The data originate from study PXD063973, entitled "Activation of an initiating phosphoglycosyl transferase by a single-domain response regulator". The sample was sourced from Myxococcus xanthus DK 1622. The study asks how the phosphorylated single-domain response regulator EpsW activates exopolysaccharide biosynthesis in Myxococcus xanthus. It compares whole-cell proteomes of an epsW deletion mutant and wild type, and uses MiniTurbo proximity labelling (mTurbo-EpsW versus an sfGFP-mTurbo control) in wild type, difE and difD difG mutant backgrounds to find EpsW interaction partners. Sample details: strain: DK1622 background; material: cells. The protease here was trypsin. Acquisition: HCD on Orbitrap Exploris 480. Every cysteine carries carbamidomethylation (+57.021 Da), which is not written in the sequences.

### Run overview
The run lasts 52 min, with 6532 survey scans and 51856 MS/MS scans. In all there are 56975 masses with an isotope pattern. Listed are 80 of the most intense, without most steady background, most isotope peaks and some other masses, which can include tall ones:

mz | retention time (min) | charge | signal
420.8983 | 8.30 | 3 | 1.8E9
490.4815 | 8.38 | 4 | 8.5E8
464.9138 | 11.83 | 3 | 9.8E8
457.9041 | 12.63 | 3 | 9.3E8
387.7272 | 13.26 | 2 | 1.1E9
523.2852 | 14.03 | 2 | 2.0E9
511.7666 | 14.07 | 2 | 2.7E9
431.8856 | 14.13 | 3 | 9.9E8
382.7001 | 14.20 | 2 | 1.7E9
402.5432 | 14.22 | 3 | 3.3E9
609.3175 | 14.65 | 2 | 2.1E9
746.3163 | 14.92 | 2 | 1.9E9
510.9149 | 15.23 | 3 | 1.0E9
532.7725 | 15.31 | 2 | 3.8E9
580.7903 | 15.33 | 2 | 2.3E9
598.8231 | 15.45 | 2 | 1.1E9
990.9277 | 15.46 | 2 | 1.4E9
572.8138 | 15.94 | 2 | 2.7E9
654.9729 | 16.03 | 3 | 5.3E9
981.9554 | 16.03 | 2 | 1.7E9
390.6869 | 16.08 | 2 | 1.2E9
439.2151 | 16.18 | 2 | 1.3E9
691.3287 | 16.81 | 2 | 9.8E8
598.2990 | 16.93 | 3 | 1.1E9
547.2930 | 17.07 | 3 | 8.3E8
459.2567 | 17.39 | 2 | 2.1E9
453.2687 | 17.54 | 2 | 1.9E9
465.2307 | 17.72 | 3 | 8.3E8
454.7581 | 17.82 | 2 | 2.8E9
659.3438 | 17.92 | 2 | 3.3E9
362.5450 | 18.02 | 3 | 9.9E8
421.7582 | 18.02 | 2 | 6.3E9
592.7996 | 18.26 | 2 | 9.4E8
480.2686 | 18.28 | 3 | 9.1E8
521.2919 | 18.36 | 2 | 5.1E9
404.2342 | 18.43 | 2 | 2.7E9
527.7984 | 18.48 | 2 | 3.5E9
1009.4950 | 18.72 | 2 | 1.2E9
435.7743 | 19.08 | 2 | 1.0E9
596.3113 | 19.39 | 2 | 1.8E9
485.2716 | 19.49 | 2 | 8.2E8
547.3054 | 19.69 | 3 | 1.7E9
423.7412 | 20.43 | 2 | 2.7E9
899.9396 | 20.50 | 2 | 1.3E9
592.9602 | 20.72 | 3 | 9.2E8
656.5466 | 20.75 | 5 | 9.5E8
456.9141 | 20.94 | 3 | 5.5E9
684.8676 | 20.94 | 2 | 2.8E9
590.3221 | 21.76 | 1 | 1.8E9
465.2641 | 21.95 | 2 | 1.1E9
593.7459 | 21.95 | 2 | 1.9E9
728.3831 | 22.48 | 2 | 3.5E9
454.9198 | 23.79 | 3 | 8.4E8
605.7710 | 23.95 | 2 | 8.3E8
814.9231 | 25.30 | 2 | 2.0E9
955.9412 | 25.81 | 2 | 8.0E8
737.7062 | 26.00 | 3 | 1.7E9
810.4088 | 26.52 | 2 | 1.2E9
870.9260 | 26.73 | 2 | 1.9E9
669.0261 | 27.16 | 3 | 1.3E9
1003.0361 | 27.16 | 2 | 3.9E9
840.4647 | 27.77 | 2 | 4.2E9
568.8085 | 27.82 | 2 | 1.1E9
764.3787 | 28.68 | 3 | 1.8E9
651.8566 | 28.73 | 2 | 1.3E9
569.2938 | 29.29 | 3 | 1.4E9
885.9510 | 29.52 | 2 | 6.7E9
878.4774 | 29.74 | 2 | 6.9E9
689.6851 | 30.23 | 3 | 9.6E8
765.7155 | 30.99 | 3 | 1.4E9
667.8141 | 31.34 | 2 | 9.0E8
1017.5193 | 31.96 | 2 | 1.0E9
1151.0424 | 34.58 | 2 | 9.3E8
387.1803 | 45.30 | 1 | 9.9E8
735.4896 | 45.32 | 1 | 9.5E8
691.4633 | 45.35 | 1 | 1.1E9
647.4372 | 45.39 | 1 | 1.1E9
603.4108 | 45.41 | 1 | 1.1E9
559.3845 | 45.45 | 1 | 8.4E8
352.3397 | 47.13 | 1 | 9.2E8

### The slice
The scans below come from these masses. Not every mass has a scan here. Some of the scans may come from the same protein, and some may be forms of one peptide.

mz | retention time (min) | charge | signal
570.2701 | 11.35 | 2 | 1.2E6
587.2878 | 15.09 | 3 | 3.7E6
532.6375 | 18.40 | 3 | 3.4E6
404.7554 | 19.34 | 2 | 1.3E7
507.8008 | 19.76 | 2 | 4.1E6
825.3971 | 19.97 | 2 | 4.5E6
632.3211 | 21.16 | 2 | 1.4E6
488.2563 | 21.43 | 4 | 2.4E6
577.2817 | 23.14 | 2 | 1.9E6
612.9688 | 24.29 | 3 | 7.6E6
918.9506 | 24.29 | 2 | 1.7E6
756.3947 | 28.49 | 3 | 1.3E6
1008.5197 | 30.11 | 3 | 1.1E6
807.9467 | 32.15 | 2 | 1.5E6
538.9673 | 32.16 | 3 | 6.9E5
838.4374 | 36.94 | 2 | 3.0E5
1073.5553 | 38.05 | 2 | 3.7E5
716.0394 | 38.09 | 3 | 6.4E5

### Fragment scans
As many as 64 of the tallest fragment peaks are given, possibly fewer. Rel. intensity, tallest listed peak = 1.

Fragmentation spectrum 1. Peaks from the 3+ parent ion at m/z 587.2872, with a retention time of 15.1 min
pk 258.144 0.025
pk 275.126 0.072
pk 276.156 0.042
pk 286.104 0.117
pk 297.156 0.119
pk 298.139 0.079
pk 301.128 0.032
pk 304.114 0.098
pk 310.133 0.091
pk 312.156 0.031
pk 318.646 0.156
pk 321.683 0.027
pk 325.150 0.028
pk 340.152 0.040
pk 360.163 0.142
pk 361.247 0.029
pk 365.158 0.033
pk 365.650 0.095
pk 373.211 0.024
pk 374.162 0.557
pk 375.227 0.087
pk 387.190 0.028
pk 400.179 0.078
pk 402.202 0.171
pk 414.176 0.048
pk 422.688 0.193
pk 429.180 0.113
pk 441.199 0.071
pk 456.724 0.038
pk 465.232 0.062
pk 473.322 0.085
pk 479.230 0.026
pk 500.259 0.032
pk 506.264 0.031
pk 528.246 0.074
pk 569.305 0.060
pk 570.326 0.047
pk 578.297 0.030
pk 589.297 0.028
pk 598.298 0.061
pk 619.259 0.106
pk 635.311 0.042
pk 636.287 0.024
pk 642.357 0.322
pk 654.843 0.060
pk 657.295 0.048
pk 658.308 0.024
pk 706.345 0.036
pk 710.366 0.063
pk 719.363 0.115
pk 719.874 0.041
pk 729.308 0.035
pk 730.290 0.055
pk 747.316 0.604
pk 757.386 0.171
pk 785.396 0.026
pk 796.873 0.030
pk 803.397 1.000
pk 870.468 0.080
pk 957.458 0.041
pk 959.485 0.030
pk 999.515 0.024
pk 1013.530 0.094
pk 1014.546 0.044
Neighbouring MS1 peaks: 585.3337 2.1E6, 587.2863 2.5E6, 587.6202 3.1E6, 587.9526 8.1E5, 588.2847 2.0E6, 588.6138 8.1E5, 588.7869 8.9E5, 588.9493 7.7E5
Identified fragments: 276.156: y2 +EK; 375.227: y3 +V; 506.264: y4 +M; 635.311: y5 +E; 706.345: y6 +A; 803.397: y7 +P; 402.202: y7++; 1013.530: y9 +PI; 275.126: b2 +HH; 619.259: b5 +ETN; 310.133: b5++; 747.316: b6 +Q; 374.162: b6++; 422.688: b7++ +P; 957.458: b8 +I; 479.230: b8++; 258.144: y2-H2O; 301.128: b5-H2O++; 729.308: b6-H2O; 730.290: b6-NH3; 365.158: b6-H2O++; 365.650: b6-NH3++; 414.176: b7-NH3++; 298.139: int(PAE); 429.180: int(PAEM); 528.246: int(PAEMV); 657.295: int(PAEMVE)
Best candidate: HHETNQPIPAEMVEK
Probability: 99%
Source protein: Peptidase, M3 (Thimet oligopeptidase) family (MXAN_7104, Q1CWK6)

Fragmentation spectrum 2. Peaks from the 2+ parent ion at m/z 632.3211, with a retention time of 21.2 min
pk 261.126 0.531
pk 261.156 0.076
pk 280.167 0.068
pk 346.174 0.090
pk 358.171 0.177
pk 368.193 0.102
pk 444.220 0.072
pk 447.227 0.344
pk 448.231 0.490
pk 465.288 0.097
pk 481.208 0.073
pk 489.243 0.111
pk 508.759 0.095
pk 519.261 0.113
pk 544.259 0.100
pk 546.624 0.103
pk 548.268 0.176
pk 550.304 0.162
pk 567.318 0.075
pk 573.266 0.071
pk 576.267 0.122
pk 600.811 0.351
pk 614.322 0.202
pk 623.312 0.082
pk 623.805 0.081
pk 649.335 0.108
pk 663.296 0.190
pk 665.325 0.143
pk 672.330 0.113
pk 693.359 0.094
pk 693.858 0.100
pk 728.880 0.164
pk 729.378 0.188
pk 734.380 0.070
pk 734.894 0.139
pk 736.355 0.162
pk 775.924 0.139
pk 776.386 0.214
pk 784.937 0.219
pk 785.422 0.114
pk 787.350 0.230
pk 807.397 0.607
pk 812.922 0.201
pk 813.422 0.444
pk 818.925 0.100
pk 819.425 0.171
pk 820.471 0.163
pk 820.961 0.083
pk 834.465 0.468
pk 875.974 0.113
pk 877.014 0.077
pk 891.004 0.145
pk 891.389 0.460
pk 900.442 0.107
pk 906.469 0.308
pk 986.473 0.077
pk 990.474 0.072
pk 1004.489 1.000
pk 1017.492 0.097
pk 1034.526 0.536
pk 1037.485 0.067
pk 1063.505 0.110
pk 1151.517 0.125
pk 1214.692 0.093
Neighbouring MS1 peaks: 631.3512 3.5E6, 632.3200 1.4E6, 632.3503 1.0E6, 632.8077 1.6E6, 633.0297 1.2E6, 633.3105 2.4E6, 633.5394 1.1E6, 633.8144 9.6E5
Identified fragments: 550.304: y4; 665.325: y5 +D; 736.355: y6 +A; 807.397: y7 +A; 906.469: y8 +V; 1034.526: y9 +Q; 358.171: b3 +TQQ; 1017.492: y9-NH3; 508.759: y9-H2O++; 623.312: precursor-H2O++; 623.805: precursor-NH3++
Best candidate: TQQVAADFIDR
Probability: 99%
Source protein: Peptidase, M3 (Thimet oligopeptidase) family (MXAN_7104, Q1CWK6)
Likely interfering peptide: VTYLDVEPDGR [z=2] - 444.220: y4; 573.266: y5; 672.330: y6; 900.442: y8; 1063.505: y9

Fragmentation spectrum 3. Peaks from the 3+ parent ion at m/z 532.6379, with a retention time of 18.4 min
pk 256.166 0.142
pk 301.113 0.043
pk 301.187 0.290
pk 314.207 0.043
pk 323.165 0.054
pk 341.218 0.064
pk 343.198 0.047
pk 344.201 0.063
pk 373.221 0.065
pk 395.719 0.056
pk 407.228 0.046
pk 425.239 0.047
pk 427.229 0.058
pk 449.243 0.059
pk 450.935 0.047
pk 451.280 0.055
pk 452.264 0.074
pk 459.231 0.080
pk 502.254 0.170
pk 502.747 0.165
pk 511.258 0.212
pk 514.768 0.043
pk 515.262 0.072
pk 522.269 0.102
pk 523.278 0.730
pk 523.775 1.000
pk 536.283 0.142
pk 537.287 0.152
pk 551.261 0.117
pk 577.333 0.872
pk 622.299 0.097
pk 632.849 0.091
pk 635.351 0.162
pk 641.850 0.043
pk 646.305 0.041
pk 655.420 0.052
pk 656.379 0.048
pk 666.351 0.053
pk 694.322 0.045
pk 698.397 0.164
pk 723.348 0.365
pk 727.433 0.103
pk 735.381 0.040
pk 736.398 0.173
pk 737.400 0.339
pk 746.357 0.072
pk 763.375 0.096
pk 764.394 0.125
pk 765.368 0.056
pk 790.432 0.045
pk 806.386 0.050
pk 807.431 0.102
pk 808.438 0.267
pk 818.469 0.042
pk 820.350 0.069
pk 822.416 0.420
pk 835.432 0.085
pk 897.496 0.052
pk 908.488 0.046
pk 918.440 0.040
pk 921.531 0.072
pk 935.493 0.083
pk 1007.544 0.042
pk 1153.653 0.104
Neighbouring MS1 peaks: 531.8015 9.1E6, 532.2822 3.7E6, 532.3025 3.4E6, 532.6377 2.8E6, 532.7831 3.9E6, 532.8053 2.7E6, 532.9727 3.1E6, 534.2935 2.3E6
Identified fragments: 727.433: y7; 1153.653: y12; 577.333: y12++; 641.850: y13++ +E; 698.397: y14++ +L; 314.207: b3 +TVL; 632.849: y13-H2O++; 425.239: b4-H2O
Best candidate: TVLEPGGSKPAAELVK
Probability: 90%
Source protein: Peptidase, M3 (Thimet oligopeptidase) family (MXAN_7104, Q1CWK6)
Likely interfering peptide: AALATVYPTR [z=2] - 256.166: b3; 373.221: y3; 536.283: y4; 635.351: y5; 736.398: y6; 807.431: y7

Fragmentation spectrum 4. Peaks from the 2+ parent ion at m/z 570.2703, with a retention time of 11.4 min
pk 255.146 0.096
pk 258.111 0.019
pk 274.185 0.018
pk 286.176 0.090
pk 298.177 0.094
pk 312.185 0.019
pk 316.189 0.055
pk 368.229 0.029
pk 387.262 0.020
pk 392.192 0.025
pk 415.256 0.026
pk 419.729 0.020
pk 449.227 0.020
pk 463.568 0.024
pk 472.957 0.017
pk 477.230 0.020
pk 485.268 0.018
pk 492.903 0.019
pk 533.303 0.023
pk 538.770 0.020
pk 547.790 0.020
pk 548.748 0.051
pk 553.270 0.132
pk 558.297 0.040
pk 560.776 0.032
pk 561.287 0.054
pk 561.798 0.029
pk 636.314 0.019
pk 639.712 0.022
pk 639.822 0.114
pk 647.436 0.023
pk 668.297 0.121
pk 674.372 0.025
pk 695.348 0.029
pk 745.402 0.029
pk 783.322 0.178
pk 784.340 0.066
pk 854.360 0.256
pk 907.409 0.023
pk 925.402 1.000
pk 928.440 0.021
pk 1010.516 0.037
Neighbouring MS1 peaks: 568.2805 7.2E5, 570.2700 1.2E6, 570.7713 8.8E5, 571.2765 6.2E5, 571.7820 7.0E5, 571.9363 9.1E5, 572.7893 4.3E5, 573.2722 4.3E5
Identified fragments: 553.270: y4; 668.297: y5 +D; 783.322: y6 +D; 854.360: y7 +A; 925.402: y8 +A; 286.176: b3 +TIA
Best candidate: TIAADDSYQR
Probability: 99%
Source protein: 3-oxoacyl-(Acyl-carrier-protein) synthase (MXAN_0215, Q1DFS6)

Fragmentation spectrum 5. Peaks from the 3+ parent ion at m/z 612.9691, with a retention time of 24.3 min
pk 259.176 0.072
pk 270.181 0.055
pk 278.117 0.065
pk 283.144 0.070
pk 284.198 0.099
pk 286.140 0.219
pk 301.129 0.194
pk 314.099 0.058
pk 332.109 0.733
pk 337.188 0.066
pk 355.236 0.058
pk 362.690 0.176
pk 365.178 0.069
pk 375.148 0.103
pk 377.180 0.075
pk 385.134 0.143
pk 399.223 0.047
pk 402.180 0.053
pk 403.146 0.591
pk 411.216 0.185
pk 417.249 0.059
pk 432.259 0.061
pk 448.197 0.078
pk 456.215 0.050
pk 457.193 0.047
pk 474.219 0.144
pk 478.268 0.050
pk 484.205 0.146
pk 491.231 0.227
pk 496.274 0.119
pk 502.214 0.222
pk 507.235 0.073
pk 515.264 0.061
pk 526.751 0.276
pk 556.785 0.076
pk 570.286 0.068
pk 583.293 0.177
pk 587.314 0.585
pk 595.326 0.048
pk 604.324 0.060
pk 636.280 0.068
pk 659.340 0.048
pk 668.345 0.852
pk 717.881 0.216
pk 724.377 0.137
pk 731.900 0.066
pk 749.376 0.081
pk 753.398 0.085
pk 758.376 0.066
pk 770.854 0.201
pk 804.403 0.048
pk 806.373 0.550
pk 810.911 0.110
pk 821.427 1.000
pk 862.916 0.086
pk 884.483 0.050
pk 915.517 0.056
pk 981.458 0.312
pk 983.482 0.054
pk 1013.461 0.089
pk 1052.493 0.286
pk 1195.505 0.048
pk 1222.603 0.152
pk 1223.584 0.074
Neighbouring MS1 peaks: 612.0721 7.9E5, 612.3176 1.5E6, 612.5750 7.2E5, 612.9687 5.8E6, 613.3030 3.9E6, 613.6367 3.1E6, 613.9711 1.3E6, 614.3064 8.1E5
Identified fragments: 377.180: y3 +SDR; 587.314: y5 +PL; 724.377: y6 +H; 362.690: y6++; 821.427: y7 +P; 411.216: y7++; 981.458: y8 +C; 491.231: y8++; 1052.493: y9 +A; 526.751: y9++; 583.293: y10++ +L; 1222.603: y11 +G; 668.345: y12++ +L; 717.881: y13++ +V; 753.398: y14++ +A; 810.911: y15++ +D; 332.109: b3 +SED; 403.146: b4 +A; 502.214: b5 +V; 570.286: y5-NH3; 804.403: y7-NH3; 659.340: y12-H2O++; 314.099: b3-H2O; 385.134: b4-H2O; 484.205: b5-H2O; 474.219: a5; 270.181: int(VLG); 284.198: int(AVL); 286.140: int(DAV); 355.236: int(LGLA); 399.223: int(DAVL); 402.180: int(GLAC)
Best candidate: SEDAVLGLACPHPLSDR
Probability: 99%
Source protein: Uncharacterized protein (MXAN_3383, Q1D6Z3)

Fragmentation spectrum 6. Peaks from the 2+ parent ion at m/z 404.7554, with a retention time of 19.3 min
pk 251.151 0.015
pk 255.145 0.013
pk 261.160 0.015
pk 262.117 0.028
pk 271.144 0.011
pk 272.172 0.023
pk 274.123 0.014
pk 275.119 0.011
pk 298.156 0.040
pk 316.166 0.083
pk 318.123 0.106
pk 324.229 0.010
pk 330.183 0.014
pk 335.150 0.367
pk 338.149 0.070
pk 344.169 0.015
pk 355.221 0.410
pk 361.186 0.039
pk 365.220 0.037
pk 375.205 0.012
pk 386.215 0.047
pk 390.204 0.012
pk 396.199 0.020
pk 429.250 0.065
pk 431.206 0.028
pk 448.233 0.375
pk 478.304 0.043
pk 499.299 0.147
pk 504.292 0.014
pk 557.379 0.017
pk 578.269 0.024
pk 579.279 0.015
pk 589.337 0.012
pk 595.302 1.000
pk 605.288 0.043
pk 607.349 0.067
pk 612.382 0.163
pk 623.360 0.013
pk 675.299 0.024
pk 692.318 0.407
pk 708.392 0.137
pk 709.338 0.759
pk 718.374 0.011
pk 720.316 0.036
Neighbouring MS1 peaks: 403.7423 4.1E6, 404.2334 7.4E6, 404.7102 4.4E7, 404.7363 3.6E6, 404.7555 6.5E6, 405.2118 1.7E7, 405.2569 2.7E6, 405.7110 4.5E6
Identified fragments: 272.172: y2 +PR; 386.215: y3 +N; 499.299: y4 +L; 612.382: y5 +L; 355.221: y6++ +P; 255.145: y2-NH3
Best candidate: VPLLNPR
Probability: 98%
Source protein: Uncharacterized protein (MXAN_3383, Q1D6Z3)

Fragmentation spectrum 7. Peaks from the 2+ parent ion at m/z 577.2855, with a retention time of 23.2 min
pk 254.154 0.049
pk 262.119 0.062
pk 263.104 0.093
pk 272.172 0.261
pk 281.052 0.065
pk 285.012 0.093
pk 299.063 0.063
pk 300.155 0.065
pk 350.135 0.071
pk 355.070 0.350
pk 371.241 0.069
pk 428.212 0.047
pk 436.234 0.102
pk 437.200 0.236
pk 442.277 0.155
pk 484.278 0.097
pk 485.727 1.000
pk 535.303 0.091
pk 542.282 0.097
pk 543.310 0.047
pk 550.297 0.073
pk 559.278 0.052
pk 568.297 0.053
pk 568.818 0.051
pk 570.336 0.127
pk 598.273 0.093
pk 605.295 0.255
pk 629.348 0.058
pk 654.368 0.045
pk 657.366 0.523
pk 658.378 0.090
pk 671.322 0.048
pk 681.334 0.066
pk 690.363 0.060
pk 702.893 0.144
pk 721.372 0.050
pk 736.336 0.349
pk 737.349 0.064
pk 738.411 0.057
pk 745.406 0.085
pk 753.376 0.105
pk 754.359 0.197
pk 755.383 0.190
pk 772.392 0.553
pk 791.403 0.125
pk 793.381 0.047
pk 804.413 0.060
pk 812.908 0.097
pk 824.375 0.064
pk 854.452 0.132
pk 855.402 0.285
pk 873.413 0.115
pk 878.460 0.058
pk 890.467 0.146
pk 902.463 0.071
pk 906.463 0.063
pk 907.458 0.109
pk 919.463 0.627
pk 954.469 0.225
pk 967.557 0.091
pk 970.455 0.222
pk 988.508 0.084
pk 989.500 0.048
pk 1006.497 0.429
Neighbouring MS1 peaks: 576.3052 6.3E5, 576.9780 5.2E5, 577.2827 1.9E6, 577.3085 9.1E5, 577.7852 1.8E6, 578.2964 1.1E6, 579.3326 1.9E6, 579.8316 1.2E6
Identified fragments: 272.172: y2 +RP; 371.241: y3 +V; 442.277: y4 +A; 570.336: y5 +Q; 657.366: y6 +S; 772.392: y7 +D; 919.463: y8 +F; 1006.497: y9 +S; 350.135: int(SFD)
Best candidate: FSFDSQAVRP
Probability: 99%
Source protein: Peptidase, M3 (Thimet oligopeptidase) family (MXAN_7104, Q1CWK6)

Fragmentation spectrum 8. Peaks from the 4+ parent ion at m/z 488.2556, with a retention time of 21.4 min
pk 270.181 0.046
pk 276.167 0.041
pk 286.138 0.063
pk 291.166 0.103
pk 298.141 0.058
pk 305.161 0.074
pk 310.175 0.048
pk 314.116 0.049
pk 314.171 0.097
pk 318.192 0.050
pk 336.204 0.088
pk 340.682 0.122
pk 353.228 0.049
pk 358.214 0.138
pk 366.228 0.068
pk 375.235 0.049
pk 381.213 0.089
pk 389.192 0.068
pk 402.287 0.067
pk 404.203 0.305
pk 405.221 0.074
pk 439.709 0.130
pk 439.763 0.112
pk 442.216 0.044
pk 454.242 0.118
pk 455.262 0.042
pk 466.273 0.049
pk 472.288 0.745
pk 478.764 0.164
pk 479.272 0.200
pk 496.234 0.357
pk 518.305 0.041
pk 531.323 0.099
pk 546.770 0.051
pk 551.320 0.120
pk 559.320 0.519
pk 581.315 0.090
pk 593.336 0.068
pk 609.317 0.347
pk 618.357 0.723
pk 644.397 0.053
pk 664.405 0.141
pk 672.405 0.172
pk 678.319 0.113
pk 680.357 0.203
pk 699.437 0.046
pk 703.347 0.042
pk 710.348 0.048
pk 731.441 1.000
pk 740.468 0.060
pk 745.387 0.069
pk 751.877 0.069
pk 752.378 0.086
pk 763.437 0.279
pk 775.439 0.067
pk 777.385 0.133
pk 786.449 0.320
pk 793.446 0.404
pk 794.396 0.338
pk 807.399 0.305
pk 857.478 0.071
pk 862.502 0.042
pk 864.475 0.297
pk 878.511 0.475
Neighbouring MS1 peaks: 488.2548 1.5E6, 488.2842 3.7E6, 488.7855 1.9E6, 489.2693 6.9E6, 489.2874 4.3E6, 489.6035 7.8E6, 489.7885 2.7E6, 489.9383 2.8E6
Identified fragments: 466.273: y3 +YRK; 710.348: y5 +ED; 807.399: y6 +P; 404.203: y6++; 546.770: y9++ +DGL; 703.347: y12++ +AEL; 751.877: y13++ +P; 745.387: b7; 752.378: y13++ isotope
Best candidate: ATFKPAELDGLPEDYRK
Probability: 90%
Source protein: Peptidase, M3 (Thimet oligopeptidase) family (MXAN_7104, Q1CWK6)

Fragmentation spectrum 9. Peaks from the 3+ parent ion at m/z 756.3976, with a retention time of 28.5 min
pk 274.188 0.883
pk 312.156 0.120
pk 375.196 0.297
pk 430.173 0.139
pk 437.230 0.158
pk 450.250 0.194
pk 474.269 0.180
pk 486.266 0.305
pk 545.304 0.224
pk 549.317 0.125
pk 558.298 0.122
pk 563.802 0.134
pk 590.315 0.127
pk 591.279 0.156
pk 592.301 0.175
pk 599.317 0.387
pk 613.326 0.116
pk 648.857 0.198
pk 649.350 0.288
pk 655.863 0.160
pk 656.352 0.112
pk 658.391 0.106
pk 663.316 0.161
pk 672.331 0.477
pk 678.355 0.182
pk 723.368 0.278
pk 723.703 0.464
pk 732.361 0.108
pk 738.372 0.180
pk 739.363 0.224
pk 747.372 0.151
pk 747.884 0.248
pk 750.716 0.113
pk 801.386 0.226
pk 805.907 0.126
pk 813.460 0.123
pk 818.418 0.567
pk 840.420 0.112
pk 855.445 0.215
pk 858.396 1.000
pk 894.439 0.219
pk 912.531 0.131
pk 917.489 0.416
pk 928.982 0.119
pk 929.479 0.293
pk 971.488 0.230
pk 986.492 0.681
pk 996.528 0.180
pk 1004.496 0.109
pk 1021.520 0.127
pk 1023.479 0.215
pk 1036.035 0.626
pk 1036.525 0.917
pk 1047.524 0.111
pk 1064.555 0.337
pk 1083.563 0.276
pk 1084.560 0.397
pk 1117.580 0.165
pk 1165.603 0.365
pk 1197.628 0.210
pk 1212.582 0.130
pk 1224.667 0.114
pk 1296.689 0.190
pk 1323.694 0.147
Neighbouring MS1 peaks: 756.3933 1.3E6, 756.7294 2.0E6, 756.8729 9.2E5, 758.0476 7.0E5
Identified fragments: 274.188: y2 +VR; 486.266: y4 +PD; 672.331: y6 +GE; 801.386: y7 +E; 858.396: y8 +G; 971.488: y9 +L; 805.907: y15++; 855.445: y16++ +V; 928.982: y17++ +F; 986.492: y18++ +D; 1036.035: y19++ +V; 1084.560: y20++ +P; 723.368: y20+++; 558.298: b5; 813.460: b7 +VR; 912.531: b8 +V; 613.326: b11++ +PES; 1296.689: b12 +A; 648.857: b12++; 818.418: b16-NH3++; 750.716: precursor-NH3+++; 312.156: int(PVD); 723.703: y20+++ isotope
Best candidate: VPVDFVRVPESALGEGEPDVR
Probability: 90%
Source protein: Uncharacterized protein (MXAN_3383, Q1D6Z3)
Likely interfering peptide: GMGTTFVCLAVGGNK [z=2] - 375.196: y4; 474.269: y5; 545.304: y6; 658.391: y7; 917.489: y9; 1064.555: y10; 1165.603: y11

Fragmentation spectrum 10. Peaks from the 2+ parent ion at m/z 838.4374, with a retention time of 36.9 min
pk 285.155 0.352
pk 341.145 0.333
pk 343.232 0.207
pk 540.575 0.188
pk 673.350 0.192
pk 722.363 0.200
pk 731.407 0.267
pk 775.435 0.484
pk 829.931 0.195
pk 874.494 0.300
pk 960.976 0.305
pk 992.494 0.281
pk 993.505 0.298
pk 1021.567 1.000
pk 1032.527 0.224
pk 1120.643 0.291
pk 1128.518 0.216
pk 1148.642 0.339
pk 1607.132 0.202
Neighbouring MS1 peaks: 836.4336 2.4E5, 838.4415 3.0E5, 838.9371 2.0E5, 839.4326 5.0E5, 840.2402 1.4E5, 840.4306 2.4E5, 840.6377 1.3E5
Identified fragments: 775.435: y7; 874.494: y8 +V; 1021.567: y9 +F; 1120.643: y10 +V; 673.350: y12-H2O++; 829.931: precursor-NH3++; 341.145: int(PDQ)
Best candidate: AGSPDQVFVAVLESTR
Probability: 90%
Source protein: diguanylate cyclase (MXAN_3705, Q1D632)

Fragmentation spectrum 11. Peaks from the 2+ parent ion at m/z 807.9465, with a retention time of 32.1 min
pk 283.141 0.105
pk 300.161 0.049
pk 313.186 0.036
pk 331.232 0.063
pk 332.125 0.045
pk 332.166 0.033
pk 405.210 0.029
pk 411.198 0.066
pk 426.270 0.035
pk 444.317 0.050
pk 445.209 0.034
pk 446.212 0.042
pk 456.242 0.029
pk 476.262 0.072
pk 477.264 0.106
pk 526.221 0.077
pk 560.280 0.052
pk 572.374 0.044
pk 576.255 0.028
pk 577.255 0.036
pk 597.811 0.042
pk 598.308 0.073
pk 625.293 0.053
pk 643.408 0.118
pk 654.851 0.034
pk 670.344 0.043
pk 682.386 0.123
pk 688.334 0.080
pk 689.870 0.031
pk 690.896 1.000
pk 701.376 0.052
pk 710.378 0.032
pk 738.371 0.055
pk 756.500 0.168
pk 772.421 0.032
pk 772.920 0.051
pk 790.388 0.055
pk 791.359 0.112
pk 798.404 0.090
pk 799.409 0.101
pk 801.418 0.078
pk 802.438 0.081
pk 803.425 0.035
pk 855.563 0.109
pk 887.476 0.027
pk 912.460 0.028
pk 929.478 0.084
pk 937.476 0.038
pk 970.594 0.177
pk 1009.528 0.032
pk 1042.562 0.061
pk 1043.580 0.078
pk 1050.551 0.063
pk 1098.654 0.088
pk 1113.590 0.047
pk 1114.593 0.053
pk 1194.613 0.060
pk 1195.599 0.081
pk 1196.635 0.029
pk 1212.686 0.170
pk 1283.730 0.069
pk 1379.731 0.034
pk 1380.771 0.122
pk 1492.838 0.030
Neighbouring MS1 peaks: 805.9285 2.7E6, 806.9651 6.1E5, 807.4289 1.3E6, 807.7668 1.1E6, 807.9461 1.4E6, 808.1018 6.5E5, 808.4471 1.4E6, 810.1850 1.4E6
Identified fragments: 331.232: y3 +IAK; 444.317: y4 +L; 572.374: y5 +Q; 643.408: y6 +A; 756.500: y7 +L; 855.563: y8 +V; 970.594: y9 +D; 1098.654: y10 +Q; 1212.686: y11 +N; 1283.730: y12 +A; 1380.771: y13 +P; 690.896: y13++; 772.421: y14++ +Y; 332.166: b3 +AYP; 682.386: y13-NH3++; 1379.731: b13-H2O; 283.141: int(PAN); 313.186: int(LAQ); 411.198: int(PANQ); 426.270: int(LAQL); 456.242: int(QDVL); 526.221: int(PANQD); 625.293: int(PANQDV); 772.920: y14++ isotope
Best candidate: AYPANQDVLAQLIAK
Probability: 99%
Source protein: Peptidase, M3 (Thimet oligopeptidase) family (MXAN_7104, Q1CWK6)

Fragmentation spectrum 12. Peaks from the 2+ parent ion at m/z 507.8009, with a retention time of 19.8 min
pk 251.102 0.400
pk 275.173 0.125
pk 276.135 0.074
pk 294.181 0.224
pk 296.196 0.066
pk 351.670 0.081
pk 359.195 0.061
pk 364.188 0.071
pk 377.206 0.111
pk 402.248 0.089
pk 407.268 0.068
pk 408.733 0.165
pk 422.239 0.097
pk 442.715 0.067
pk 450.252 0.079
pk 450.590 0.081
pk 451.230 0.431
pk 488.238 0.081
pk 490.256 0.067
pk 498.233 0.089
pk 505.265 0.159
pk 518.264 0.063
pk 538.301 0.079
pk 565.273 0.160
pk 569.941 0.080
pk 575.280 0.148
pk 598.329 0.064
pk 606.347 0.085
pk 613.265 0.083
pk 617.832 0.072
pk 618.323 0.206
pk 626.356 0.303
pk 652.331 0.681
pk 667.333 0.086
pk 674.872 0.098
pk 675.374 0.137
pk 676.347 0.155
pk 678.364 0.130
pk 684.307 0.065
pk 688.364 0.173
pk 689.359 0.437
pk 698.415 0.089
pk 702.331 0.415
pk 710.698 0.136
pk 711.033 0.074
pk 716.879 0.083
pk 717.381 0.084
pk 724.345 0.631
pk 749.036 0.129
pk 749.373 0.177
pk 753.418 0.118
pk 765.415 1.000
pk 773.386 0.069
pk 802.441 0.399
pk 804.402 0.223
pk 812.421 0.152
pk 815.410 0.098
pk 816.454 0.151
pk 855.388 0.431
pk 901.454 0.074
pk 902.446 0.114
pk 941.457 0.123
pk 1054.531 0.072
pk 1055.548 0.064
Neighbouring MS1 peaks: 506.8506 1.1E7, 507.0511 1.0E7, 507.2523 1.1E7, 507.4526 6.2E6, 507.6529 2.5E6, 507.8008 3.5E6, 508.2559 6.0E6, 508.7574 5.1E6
Identified fragments: 402.248: y4; 618.323: y6 +TD; 689.359: y7 +A; 802.441: y8 +I
Best candidate: VLIATDVAGR
Probability: 90%
Source protein: ATP-independent RNA helicase DbpA (dbpA, Q1CXY8)
Likely interfering peptide: SYLFQETK [z=2] - 251.102: b2; 364.188: b3; 377.206: y3; 505.265: y4; 652.331: y5; 765.415: y6

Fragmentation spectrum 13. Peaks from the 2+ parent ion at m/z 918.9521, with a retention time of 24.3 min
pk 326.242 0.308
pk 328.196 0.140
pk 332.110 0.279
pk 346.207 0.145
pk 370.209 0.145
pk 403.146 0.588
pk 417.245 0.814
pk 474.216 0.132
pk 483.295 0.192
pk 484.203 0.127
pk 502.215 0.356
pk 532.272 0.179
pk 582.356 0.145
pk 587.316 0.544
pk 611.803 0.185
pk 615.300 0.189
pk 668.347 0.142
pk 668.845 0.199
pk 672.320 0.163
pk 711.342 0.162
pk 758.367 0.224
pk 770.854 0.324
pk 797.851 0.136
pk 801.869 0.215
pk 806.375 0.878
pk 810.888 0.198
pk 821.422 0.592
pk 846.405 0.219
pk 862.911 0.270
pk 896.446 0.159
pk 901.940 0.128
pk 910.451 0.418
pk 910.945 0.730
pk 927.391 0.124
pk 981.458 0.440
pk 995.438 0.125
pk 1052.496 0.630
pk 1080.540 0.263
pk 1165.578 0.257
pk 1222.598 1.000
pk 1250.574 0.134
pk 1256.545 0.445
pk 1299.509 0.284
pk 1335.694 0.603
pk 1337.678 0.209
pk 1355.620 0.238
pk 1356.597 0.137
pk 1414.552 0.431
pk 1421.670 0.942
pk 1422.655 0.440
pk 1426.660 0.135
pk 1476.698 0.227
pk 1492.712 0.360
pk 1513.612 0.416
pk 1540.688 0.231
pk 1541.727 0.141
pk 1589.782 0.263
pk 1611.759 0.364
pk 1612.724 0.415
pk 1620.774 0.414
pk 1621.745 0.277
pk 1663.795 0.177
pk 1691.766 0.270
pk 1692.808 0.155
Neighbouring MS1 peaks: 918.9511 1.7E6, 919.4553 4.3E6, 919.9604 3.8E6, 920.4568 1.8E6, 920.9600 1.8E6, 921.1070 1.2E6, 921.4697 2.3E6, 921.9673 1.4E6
Same neutral mass as scan 5, at another charge and at about the same time. The peaks in common include that scan's b4, b5, y5, y7, y8, y9, y11 and y12++.
Identified fragments: 587.316: y5; 821.422: y7 +PH; 981.458: y8 +C; 1052.496: y9 +A; 1165.578: y10 +L; 1222.598: y11 +G; 611.803: y11++; 1335.694: y12 +L; 668.347: y12++; 332.110: b3 +SED; 403.146: b4 +A; 502.215: b5 +V; 615.300: b6 +L; 672.320: b7 +G; 1250.574: b12; 484.203: b5-H2O; 474.216: a5; 668.845: y12++ isotope
Best candidate: SEDAVLGLACPHPLSDR
Probability: 99%
Source protein: Uncharacterized protein (MXAN_3383, Q1D6Z3)
Likely interfering peptide: ILVVDDEQDNCDYLK [z=2] - 326.242: b3; 927.391: y7; 1299.509: y10; 1414.552: y11; 1513.612: y12

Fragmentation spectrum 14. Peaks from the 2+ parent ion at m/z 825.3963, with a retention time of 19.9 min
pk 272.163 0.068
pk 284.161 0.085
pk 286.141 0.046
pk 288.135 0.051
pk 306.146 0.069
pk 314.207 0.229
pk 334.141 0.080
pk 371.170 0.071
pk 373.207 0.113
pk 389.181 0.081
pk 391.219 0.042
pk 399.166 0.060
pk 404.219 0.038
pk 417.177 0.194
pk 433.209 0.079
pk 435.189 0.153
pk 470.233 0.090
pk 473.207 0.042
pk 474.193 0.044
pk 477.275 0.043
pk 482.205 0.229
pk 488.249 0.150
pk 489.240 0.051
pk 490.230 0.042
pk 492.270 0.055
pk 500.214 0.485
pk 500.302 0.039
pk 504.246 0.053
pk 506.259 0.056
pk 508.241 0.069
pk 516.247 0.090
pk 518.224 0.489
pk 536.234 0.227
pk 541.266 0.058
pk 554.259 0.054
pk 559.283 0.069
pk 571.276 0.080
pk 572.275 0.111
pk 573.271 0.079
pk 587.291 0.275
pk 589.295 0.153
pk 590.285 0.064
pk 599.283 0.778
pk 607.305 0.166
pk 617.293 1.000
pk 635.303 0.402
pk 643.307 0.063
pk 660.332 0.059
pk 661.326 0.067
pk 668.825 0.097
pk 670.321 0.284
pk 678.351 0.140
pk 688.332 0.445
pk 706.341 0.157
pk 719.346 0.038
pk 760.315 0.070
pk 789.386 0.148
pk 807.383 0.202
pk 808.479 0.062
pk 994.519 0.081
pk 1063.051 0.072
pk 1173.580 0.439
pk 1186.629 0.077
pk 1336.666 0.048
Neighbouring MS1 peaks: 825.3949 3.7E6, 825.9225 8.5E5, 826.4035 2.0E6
Identified fragments: -
Best candidate: unidentified

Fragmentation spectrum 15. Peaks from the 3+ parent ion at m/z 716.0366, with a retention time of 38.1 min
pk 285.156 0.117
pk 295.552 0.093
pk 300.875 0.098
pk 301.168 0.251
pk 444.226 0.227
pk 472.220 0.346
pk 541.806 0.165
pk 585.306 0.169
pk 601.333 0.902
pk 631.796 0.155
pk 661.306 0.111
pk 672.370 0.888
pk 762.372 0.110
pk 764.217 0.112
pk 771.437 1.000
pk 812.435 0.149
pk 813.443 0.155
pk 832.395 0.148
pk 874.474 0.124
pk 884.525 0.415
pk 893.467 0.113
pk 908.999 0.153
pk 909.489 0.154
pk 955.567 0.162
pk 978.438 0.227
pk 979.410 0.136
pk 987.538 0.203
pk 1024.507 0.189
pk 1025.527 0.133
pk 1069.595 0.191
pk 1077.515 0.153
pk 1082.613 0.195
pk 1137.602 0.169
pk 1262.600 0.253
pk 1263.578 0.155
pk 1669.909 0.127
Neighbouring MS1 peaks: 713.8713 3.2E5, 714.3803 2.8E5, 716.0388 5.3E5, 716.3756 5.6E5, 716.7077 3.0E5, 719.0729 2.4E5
Identified fragments: 601.333: y5; 301.168: y5++; 672.370: y6 +A; 771.437: y7 +V; 884.525: y8 +L; 955.567: y9 +A; 1069.595: y10 +N; 978.438: b9; 1077.515: b10 +V; 1262.600: b12 +NA; 285.156: int(AVN)
Best candidate: LDSYEAVEAVNALVAPVTER
Probability: 90%
Source protein: Uncharacterized protein (MXAN_3383, Q1D6Z3)

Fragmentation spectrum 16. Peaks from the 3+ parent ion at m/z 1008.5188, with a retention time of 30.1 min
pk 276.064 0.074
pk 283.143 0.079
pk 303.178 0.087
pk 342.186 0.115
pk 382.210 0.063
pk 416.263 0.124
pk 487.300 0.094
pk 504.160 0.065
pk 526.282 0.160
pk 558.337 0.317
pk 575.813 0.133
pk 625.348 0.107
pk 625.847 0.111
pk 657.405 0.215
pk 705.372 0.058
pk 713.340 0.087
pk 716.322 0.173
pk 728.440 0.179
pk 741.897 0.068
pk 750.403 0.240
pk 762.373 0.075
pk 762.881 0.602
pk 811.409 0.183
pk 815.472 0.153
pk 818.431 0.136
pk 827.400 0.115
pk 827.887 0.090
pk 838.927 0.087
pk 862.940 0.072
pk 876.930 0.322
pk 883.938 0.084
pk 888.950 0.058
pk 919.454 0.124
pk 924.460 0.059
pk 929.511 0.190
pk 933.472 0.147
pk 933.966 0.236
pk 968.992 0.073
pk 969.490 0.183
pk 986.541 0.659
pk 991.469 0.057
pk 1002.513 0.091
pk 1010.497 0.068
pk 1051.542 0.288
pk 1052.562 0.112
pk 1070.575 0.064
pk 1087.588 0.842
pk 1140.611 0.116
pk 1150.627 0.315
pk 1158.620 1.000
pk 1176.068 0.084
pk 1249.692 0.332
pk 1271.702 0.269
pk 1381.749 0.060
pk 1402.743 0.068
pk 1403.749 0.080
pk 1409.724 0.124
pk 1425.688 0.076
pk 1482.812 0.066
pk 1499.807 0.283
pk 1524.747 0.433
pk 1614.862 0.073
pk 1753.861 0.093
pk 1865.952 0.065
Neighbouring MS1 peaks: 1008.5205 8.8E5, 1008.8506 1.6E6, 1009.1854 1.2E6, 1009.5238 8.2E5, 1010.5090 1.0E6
Identified fragments: 303.178: y2 +QR; 416.263: y3 +L; 487.300: y4 +A; 558.337: y5 +A; 657.405: y6 +V; 728.440: y7 +A; 815.472: y8 +S; 929.511: y9 +N; 986.541: y10 +G; 1087.588: y11 +T; 1158.620: y12 +A; 1271.702: y13 +L; 1402.743: y14 +M; 1499.807: y15 +P; 750.403: y15++; 382.210: b4; 1051.542: b10; 526.282: b10++; 1150.627: b11 +V; 575.813: b11++; 1249.692: b12 +V; 625.348: b12++; 1409.724: b13 +C; 705.372: b13++; 1524.747: b14 +D; 762.881: b14++; 811.409: b15++ +P; 876.930: b16++ +M; 1865.952: b17 +L; 933.472: b17++; 968.992: b18++ +A; 1070.575: y11-NH3; 1140.611: y12-H2O; 741.897: y15-NH3++; 924.460: b17-H2O++; 1010.497: b19-H2O++; 1002.513: precursor-H2O+++; 276.064: int(CD); 283.143: int(PGQ); 342.186: int(PML); 504.160: int(CDPM); 625.847: b12++ isotope; 933.966: b17++ isotope; 1403.749: y14 isotope
Best candidate: VPGQLADRDVVVCDPMLATGNSAVAALQR
Probability: 99%
Source protein: Uracil phosphoribosyltransferase (upp, Q1DG16)

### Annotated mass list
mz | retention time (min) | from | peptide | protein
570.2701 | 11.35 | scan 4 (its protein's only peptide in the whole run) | TIAADDSYQR | 3-oxoacyl-(Acyl-carrier-protein) synthase (Q1DFS6) (rests on one peptide)
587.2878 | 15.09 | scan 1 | HHETNQPIPAEMVEK | Peptidase, M3 (Thimet oligopeptidase) family (Q1CWK6)
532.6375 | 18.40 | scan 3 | TVLEPGGSKPAAELVK | Peptidase, M3 (Thimet oligopeptidase) family (Q1CWK6)
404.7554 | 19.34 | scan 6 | VPLLNPR | Uncharacterized protein (Q1D6Z3)
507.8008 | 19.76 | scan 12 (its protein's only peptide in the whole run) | VLIATDVAGR | dbpA (rests on one peptide)
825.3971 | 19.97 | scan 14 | unassigned | -
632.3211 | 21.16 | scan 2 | TQQVAADFIDR | Peptidase, M3 (Thimet oligopeptidase) family (Q1CWK6)
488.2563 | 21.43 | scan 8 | ATFKPAELDGLPEDYRK | Peptidase, M3 (Thimet oligopeptidase) family (Q1CWK6)
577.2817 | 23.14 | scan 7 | FSFDSQAVRP | Peptidase, M3 (Thimet oligopeptidase) family (Q1CWK6)
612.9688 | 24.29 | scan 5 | SEDAVLGLACPHPLSDR | Uncharacterized protein (Q1D6Z3)
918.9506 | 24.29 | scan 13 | SEDAVLGLACPHPLSDR | Uncharacterized protein (Q1D6Z3)
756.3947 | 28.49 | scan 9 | VPVDFVRVPESALGEGEPDVR | Uncharacterized protein (Q1D6Z3)
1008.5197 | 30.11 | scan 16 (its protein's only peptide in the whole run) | VPGQLADRDVVVCDPMLATGNSAVAALQR | upp (rests on one peptide)
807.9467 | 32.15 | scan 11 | AYPANQDVLAQLIAK | Peptidase, M3 (Thimet oligopeptidase) family (Q1CWK6)
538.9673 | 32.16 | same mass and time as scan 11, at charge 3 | AYPANQDVLAQLIAK | Peptidase, M3 (Thimet oligopeptidase) family (Q1CWK6)
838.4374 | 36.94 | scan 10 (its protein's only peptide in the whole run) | AGSPDQVFVAVLESTR | diguanylate cyclase (Q1D632) (rests on one peptide)
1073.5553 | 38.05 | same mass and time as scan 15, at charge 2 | LDSYEAVEAVNALVAPVTER | Uncharacterized protein (Q1D6Z3)
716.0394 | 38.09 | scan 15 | LDSYEAVEAVNALVAPVTER | Uncharacterized protein (Q1D6Z3)

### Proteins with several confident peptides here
- Scans 1, 2, 3, 7, 8 and 11: 6 peptides of Peptidase, M3 (Thimet oligopeptidase) family (MXAN_7104, Q1CWK6). These scans cover residues 168-184, 227-241, 266-276, 323-332, 489-503 and 610-625 of its 644 residues.
- Scans 5, 6, 9, 13 and 15: 4 peptides of Uncharacterized protein (MXAN_3383, Q1D6Z3). These scans cover residues 38-44, 77-93, 158-177 and 208-228 of its 357 residues.